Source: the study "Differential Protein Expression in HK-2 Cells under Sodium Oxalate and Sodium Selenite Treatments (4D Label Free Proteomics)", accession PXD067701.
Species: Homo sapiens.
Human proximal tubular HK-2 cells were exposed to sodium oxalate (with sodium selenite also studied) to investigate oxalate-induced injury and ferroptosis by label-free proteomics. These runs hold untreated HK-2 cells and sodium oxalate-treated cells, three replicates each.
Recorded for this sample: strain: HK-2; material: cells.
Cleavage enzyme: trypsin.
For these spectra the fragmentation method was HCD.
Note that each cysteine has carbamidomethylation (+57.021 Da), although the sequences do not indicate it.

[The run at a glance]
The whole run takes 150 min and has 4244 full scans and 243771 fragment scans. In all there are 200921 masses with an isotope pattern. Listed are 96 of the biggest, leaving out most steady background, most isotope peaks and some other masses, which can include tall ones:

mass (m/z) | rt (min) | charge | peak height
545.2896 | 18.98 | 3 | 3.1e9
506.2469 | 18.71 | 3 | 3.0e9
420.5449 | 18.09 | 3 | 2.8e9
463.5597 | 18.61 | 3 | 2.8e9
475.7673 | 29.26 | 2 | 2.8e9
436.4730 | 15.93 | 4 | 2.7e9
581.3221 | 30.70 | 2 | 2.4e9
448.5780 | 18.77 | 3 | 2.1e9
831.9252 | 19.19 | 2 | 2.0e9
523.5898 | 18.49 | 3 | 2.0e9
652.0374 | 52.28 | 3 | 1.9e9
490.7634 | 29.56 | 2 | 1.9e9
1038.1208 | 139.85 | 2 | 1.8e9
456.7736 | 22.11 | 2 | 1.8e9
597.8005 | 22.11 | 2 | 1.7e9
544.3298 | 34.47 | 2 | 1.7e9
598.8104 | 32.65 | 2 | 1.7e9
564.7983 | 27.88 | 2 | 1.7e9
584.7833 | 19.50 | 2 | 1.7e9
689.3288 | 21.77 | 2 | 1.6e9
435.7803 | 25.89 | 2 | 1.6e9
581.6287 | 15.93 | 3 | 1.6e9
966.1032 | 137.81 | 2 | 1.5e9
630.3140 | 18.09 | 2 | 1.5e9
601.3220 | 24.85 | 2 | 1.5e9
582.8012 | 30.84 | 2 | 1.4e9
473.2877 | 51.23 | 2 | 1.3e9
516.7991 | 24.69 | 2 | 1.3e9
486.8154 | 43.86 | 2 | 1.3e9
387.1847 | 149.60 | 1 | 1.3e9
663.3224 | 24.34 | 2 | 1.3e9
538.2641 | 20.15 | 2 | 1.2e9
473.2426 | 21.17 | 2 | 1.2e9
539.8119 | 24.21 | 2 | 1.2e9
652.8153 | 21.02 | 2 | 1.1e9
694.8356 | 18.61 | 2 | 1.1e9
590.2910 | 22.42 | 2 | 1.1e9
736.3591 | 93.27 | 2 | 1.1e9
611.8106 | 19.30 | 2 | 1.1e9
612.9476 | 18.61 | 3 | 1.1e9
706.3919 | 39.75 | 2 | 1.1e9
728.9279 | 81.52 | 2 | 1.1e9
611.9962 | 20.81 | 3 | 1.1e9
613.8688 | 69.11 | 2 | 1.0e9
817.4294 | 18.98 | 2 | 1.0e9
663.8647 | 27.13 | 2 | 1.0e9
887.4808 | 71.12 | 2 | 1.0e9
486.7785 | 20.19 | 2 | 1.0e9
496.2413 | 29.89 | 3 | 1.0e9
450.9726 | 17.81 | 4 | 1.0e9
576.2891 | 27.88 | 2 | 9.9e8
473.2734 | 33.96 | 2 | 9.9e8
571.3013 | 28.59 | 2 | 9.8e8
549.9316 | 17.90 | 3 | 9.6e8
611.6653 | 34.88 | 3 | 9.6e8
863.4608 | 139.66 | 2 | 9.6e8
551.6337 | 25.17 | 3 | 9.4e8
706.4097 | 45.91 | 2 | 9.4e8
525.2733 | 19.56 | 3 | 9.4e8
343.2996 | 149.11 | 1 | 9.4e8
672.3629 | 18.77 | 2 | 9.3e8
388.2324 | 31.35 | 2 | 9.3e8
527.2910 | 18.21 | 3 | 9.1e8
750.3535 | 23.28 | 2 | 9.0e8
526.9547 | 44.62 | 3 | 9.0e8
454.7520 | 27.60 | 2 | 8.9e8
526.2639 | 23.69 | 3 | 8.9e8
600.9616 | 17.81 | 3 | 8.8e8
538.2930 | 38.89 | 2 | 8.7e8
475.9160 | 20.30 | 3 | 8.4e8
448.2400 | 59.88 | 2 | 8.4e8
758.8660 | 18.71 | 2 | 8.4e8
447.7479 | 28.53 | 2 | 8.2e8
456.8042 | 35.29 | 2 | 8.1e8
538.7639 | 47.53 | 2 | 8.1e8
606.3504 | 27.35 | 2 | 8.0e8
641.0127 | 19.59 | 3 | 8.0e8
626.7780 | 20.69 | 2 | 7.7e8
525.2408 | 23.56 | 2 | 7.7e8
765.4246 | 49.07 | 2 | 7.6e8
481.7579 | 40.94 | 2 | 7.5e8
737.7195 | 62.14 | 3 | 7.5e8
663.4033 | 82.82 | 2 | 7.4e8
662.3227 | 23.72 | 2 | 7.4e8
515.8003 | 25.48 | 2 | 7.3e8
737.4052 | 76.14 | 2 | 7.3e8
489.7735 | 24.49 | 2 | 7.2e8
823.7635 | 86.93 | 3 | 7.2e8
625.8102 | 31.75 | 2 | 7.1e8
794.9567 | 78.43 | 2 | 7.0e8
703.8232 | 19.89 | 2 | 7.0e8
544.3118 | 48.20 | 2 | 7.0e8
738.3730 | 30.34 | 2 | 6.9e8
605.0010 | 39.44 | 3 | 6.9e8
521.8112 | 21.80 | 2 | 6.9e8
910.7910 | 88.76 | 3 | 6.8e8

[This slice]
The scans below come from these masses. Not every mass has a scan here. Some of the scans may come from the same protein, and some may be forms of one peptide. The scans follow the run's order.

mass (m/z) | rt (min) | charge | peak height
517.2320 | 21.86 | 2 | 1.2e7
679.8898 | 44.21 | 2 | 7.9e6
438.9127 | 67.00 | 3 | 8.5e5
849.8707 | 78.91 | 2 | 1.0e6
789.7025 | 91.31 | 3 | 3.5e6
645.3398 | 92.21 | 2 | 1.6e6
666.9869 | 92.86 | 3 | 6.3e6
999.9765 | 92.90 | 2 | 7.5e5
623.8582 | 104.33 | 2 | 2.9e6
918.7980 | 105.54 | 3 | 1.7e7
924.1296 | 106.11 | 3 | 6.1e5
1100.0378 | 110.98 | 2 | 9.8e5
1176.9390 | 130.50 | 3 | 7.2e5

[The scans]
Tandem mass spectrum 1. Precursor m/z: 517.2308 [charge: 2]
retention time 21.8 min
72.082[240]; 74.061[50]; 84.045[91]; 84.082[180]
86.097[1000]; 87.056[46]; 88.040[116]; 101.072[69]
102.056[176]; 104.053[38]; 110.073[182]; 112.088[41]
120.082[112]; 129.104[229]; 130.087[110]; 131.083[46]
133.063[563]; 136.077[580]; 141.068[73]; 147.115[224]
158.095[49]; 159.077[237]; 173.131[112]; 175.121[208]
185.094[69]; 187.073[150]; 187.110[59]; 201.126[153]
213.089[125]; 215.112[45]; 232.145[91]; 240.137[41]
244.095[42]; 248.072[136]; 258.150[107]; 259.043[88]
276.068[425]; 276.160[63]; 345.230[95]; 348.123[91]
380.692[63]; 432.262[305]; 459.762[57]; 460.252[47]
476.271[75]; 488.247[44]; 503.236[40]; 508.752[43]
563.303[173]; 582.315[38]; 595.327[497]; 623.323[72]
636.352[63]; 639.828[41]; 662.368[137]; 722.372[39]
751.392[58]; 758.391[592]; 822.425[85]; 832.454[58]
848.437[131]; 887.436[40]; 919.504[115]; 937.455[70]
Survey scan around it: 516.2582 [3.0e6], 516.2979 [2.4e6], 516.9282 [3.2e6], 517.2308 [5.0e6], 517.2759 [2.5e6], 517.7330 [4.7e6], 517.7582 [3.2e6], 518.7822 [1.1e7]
Peaks accounted for:
175.121 → y1 +R
232.145 → y2 +G
345.230 → y3 +I
432.262 → y4 +S
595.327 → y5 +Y
758.391 → y6 +Y
276.068 → b2 +DC
158.095 → y1-NH3
88.040 → a1
248.072 → a2
173.131 → int. SI-CO
201.126 → int. SI
240.137 → int. SIG-H2O
258.150 → int. SIG
86.097 → imm L/I
112.088 → imm R-NH3
136.077 → imm Y
Possible sequences:
- DCYYSIGR [99%]

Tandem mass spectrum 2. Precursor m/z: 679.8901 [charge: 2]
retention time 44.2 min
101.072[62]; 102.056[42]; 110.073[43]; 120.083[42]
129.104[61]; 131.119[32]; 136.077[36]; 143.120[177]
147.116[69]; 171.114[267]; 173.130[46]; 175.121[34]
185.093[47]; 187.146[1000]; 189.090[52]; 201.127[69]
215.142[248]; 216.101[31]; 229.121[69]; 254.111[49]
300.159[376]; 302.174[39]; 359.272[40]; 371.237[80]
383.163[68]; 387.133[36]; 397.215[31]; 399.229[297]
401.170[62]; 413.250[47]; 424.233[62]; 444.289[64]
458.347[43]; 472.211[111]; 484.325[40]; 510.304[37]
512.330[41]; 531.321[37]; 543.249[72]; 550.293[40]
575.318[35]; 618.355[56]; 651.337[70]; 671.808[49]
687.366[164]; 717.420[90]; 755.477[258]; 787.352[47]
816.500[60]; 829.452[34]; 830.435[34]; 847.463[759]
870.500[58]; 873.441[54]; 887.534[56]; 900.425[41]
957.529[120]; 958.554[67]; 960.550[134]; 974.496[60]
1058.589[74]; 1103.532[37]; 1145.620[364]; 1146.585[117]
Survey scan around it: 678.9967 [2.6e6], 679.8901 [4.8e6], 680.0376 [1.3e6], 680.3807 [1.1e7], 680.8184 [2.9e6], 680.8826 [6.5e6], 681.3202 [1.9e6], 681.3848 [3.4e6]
Peaks accounted for:
147.116 → y1 +K
550.293 → y5
651.337 → y6 +T
847.463 → y8 +PV
424.233 → y8++
960.550 → y9 +I
171.114 → b2 +GL
300.159 → b3 +E
399.229 → b4 +V
129.104 → y1-H2O
829.452 → y8-H2O
830.435 → y8-NH3
143.120 → a2
102.056 → imm E
Possible sequences:
- GLEVIPVTSTTNK [99%]

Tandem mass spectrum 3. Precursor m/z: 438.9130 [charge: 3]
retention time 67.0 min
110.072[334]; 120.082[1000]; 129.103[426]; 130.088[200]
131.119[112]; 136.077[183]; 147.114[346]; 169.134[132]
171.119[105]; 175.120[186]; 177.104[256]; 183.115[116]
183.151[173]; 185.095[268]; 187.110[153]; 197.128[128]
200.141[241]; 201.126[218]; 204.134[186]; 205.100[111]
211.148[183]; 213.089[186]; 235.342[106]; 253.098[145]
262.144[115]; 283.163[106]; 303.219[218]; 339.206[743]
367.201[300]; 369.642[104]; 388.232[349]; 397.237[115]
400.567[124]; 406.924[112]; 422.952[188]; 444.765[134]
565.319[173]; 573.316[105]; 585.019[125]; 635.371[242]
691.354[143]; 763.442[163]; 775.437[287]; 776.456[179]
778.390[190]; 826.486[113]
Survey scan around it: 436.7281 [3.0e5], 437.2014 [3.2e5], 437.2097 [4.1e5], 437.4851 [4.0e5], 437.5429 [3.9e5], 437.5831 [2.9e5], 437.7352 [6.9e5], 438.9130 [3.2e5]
Peaks accounted for:
175.120 → y1 +R
303.219 → y2 +K
565.319 → y4 +FD
283.163 → y4++
775.437 → y6 +PL
388.232 → y6++
444.765 → y7++ +I
400.567 → y10+++ +PDV
213.089 → b2 +DP
185.095 → a2
120.082 → imm F
Possible sequences:
- DPDVIPLFDKR [98%]

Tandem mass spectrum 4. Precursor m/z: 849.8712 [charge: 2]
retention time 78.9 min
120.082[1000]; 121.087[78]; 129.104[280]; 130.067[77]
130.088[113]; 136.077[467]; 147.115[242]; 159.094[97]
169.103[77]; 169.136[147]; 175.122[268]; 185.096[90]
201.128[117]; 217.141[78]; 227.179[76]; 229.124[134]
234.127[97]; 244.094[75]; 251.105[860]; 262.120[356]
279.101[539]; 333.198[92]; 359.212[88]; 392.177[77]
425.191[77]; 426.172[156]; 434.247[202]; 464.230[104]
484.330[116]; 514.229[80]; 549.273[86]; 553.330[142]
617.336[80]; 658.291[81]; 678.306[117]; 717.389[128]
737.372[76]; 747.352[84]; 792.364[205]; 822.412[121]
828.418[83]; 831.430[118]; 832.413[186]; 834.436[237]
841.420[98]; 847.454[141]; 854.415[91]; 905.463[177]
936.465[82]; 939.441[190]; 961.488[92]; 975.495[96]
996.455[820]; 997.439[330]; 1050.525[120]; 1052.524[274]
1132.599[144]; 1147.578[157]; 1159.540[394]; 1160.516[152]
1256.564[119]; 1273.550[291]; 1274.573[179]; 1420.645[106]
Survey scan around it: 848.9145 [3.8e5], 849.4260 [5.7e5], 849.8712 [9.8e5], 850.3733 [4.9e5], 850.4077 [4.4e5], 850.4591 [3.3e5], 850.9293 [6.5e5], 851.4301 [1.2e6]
Peaks accounted for:
147.115 → y1 +K
333.198 → y2 +W
434.247 → y3 +T
549.273 → y4 +D
792.364 → y6 +NE
939.441 → y7 +F
996.455 → y8 +G
1273.550 → y10 +NY
1420.645 → y11 +F
279.101 → b2 +DY
426.172 → b3 +F
129.104 → y1-H2O
130.088 → y1-NH3
251.105 → a2
234.127 → int. FN-CO
244.094 → int. NE
262.120 → int. FN
425.191 → int. YFN
120.082 → imm F
136.077 → imm Y
159.094 → imm W
121.087 → imm F isotope
Possible sequences:
- DYFNYGFNEDTWK [99%]

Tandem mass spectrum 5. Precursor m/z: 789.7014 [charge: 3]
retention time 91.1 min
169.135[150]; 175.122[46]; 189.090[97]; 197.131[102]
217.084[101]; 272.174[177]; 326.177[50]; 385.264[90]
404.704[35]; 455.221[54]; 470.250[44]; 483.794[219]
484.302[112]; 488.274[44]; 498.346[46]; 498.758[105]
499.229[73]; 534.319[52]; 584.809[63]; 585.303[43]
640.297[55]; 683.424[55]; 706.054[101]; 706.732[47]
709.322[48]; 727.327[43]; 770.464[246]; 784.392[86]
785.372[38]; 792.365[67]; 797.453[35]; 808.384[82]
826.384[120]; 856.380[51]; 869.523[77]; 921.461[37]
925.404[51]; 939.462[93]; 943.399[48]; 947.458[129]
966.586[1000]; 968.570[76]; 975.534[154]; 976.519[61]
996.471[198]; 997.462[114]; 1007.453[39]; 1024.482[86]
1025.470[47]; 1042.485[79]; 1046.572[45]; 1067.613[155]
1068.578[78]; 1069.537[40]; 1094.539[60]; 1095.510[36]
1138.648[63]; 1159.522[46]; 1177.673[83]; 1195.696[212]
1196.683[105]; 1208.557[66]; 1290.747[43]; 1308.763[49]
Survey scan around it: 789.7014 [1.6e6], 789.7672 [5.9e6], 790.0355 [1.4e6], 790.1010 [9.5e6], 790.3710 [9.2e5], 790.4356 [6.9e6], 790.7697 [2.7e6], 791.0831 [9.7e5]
Relative to scan 4, the neutral mass is about 668.35 Da heavier. Shared peaks include that scan's y6 and y8. Moved by the same mass: scan 4's b2 to 947.458 (b9 here), b3 to 1094.539 (b10 here).
Peaks accounted for:
792.365 → y6
996.471 → y8 +GF
1159.522 → y9 +Y
1007.453 → y16++
784.392 → b8
947.458 → b9 +Y
1094.539 → b10 +F
1208.557 → b11 +N
326.177 → b7-H2O++
Possible sequences:
- KPGADLSDYFNYGFNEDTWK [60%]
- anything else [40%]

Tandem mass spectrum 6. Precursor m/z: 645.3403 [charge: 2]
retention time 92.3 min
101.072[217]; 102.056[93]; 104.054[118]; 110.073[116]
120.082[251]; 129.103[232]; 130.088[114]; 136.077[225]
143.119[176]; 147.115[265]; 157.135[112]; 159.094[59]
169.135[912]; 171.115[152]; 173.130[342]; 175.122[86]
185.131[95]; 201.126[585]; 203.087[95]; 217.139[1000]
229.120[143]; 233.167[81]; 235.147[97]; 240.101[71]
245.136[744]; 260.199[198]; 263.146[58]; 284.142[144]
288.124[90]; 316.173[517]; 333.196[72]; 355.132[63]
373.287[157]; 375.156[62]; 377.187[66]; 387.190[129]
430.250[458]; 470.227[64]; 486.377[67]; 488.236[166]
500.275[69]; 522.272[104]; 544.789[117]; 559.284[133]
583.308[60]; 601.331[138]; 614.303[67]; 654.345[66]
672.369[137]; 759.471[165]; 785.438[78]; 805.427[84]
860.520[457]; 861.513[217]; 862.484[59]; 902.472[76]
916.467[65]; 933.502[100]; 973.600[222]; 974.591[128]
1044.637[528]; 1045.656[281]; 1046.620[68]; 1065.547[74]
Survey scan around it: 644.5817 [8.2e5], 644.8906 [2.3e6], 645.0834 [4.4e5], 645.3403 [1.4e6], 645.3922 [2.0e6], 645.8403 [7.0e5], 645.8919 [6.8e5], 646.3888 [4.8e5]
Peaks accounted for:
147.115 → y1 +K
333.196 → y2 +W
430.250 → y3 +P
805.427 → y6 +DFL
229.120 → b2 +DI
129.103 → y1-H2O
130.088 → y1-NH3
316.173 → y2-NH3
916.467 → y7-NH3
522.272 → y8-H2O++
201.126 → a2
101.072 → imm Q
120.082 → imm F
159.094 → imm W
Possible sequences:
- DIQQDFLPWK [85%]
- anything else [15%]

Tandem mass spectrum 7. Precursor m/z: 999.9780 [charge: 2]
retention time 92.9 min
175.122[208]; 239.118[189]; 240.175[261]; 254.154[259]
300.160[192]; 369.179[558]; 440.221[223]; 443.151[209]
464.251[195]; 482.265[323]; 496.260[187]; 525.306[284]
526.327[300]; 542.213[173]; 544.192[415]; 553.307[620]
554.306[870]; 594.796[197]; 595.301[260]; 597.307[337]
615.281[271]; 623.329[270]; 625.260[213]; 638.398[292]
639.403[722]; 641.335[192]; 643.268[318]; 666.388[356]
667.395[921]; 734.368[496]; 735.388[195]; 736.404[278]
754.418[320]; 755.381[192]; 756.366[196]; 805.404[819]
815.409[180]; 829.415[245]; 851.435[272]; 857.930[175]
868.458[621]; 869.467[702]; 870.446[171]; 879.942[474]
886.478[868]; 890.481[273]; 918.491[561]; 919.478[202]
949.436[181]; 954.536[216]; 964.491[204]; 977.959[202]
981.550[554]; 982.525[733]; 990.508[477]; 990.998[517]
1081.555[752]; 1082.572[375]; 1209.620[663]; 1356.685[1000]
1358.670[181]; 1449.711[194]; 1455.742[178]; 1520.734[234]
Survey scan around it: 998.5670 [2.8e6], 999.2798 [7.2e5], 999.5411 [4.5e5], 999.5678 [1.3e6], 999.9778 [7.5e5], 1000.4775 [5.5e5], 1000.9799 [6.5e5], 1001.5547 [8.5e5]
Peaks accounted for:
175.122 → y1 +R
496.260 → y4 +YAS
597.307 → y5 +T
734.368 → y6 +H
805.404 → y7 +A
918.491 → y8 +L
1081.555 → y9 +Y
1209.620 → y10 +Q
1356.685 → y11 +F
1455.742 → y12 +V
949.436 → y16++
544.192 → b5
643.268 → b6 +V
625.260 → b6-H2O
542.213 → int. PDDDV
Possible sequences:
- TPDDDVFQYLAHTYASR [99%]

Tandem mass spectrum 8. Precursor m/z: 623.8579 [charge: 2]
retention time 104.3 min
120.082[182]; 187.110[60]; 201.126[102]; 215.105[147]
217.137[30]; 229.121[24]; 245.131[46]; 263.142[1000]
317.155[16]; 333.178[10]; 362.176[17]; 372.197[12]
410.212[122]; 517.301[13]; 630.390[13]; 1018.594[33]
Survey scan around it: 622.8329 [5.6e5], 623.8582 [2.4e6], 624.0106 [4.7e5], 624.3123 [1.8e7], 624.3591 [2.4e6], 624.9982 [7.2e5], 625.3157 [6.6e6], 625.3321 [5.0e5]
Peaks accounted for:
333.178 → y3 +ADK
517.301 → y5 +AL
630.390 → y6 +I
1018.594 → y10
229.121 → b2 +DI
201.126 → a2
Possible sequences:
- DISSTLIALADK [90%]

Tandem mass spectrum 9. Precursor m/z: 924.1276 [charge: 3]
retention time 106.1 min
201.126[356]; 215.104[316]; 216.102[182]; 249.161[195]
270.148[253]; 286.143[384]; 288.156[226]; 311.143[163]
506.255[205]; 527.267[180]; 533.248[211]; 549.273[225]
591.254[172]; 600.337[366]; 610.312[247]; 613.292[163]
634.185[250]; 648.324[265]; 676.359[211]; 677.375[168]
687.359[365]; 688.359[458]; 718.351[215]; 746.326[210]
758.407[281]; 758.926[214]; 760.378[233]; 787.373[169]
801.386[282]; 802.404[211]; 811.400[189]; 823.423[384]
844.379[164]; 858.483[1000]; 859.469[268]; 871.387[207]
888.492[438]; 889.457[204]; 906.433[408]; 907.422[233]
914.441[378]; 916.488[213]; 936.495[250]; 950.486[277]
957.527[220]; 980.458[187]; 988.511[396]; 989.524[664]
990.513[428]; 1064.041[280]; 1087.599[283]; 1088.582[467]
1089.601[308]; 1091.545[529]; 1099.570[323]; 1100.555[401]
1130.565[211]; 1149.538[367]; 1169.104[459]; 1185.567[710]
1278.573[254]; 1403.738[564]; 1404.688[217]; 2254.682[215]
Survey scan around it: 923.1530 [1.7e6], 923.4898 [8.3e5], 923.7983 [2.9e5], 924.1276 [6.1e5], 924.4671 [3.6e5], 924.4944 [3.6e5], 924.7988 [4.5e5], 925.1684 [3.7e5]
Peaks accounted for:
648.324 → y6
858.483 → y8 +PI
871.387 → y16++
914.441 → b9
201.126 → a2
Possible sequences:
- VEDLSDAAIISTSTAECM[Oxidation]PISASIDR as its M+2 isotope [50%]
- anything else [50%]

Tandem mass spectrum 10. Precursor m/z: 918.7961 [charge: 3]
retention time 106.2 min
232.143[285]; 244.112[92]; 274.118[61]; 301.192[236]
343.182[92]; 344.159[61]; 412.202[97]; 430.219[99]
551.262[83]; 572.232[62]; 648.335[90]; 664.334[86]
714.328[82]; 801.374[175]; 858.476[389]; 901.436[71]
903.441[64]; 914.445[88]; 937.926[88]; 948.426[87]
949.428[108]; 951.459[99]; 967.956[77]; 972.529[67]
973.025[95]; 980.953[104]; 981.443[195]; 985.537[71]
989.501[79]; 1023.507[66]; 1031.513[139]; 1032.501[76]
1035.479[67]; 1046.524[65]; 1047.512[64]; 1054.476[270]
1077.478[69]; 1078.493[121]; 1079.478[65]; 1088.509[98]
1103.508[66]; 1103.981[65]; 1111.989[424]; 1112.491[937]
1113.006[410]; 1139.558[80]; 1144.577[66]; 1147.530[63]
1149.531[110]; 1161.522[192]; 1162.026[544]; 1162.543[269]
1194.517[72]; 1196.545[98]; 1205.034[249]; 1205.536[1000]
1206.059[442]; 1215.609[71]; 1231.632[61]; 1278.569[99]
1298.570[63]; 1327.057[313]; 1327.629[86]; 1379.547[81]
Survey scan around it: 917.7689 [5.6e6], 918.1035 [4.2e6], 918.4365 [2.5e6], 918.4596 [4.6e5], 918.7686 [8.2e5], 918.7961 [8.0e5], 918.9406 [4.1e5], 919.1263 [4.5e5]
Peaks accounted for:
648.335 → y6
858.476 → y8 +PI
989.501 → y9 +M
1149.531 → y10 +C
1278.569 → y11 +E
1047.512 → y20++
801.374 → b8
914.445 → b9 +I
1215.609 → b12 +IST
967.956 → y18-NH3++
1139.558 → y22-H2O++
Possible sequences:
- VEDLSDAAIISTSTAECMPISASIDR as its M+2 isotope [85%]
- anything else [15%]

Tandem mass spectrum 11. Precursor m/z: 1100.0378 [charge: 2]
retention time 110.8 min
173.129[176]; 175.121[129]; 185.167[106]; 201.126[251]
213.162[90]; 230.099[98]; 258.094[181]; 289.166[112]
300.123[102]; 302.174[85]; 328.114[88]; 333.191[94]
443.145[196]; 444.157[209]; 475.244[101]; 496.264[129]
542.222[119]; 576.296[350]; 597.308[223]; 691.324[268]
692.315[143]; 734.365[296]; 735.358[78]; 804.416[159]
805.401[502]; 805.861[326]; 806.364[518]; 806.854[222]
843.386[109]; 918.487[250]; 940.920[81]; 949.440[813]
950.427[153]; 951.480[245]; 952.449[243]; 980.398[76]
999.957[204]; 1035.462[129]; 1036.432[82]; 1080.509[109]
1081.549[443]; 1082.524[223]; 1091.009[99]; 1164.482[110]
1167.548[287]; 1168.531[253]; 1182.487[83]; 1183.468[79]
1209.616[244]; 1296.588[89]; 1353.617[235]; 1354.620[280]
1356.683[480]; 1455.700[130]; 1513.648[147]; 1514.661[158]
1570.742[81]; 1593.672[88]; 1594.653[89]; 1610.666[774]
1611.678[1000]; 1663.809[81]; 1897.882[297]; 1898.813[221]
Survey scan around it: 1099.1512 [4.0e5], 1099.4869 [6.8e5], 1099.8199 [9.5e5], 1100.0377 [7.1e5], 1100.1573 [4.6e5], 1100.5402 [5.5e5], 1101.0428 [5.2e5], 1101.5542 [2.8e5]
Relative to scan 7, the neutral mass is about 200.12 Da heavier. Recurring here: that scan's y5, y6, y7, y8, y9, y10, y11 and y16++. Shifted by that mass: that scan's b6 to 843.386 (b8 here).
Peaks accounted for:
175.121 → y1 +R
333.191 → y3 +AS
496.264 → y4 +Y
597.308 → y5 +T
734.365 → y6 +H
805.401 → y7 +A
918.487 → y8 +L
1081.549 → y9 +Y
1209.616 → y10 +Q
1356.683 → y11 +F
1897.882 → y16
949.440 → y16++
201.126 → b2 +SL
302.174 → b3 +T
843.386 → b8
173.129 → a2
443.145 → int. PDDD
Possible sequences:
- SLTPDDDVFQYLAHTYASR [99%]

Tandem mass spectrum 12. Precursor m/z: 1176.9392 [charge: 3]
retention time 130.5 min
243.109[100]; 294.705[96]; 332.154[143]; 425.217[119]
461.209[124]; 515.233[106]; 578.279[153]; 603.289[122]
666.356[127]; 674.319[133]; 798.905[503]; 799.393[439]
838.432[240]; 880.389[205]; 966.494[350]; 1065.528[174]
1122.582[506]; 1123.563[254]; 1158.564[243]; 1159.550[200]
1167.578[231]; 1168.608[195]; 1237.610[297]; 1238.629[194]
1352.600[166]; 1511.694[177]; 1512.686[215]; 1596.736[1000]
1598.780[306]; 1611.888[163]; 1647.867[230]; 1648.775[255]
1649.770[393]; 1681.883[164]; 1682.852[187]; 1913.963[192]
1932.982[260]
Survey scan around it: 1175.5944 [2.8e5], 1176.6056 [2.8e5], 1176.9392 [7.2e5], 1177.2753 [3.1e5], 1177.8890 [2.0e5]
Peaks accounted for:
425.217 → y3 +YSR
666.356 → y6 +GAL
838.432 → y8 +AT
966.494 → y9 +Q
1122.582 → y11 +GV
1237.610 → y12 +N[Deamidated]
1596.736 → y15 +PFD
1065.528 → y20++
1598.780 → y31++
578.279 → b5
1681.883 → b17
461.209 → b4-H2O
1913.963 → b19-H2O
Possible sequences:
- TETFVLSANLHGGALVASYPFDN[Deamidated]GVQATGALYSR as its M+1 isotope [90%]

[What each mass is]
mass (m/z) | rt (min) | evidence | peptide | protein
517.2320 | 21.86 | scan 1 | DCYYSIGR | CPM
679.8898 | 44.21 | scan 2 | GLEVIPVTSTTNK | FIP1L1
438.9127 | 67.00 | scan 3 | DPDVIPLFDKR | BOD1L1
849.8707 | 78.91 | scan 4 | DYFNYGFNEDTWK | FIP1L1
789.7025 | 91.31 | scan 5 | KPGADLSDYFNYGFNEDTWK (uncertain) | FIP1L1, if the peptide is right
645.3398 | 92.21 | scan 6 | DIQQDFLPWK | MTA1
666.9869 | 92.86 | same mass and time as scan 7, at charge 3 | TPDDDVFQYLAHTYASR | CPM
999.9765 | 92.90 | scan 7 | TPDDDVFQYLAHTYASR | CPM
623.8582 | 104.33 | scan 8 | DISSTLIALADK | MTA1
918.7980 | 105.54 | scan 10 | VEDLSDAAIISTSTAECMPISASIDR as its M+2 isotope | BOD1L1
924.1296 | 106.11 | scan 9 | VEDLSDAAIISTSTAECM[Oxidation]PISASIDR as its M+2 isotope (only a guess) | BOD1L1, if the peptide is right
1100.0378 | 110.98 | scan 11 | SLTPDDDVFQYLAHTYASR | CPM
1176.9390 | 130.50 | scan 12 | TETFVLSANLHGGALVASYPFDN[Deamidated]GVQATGALYSR as its M+1 isotope | CPM

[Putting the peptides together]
- Scans 1, 7, 11 and 12: 4 peptides of Carboxypeptidase M (CPM, P14384). These scans cover residues 137-144 and 180-232 of its 443 residues.
- Scans 2 and 4: 2 peptides of Pre-mRNA 3'-end-processing factor FIP1 (FIP1L1, Q6UN15). These scans cover residues 174-186 and 198-210 of its 594 residues. Scan 5 may belong here too.
- Scans 3 and 10: 2 peptides of Biorientation of chromosomes in cell division protein 1-like 1 (BOD1L1, Q8NFC6). These scans cover residues 1297-1307 and 2321-2346 of its 3051 residues. Scan 9 may belong here too.
- Scans 6 and 8: 2 peptides of Metastasis-associated protein MTA1 (MTA1, Q13330). These scans cover residues 50-61 and 309-318 of its 715 residues.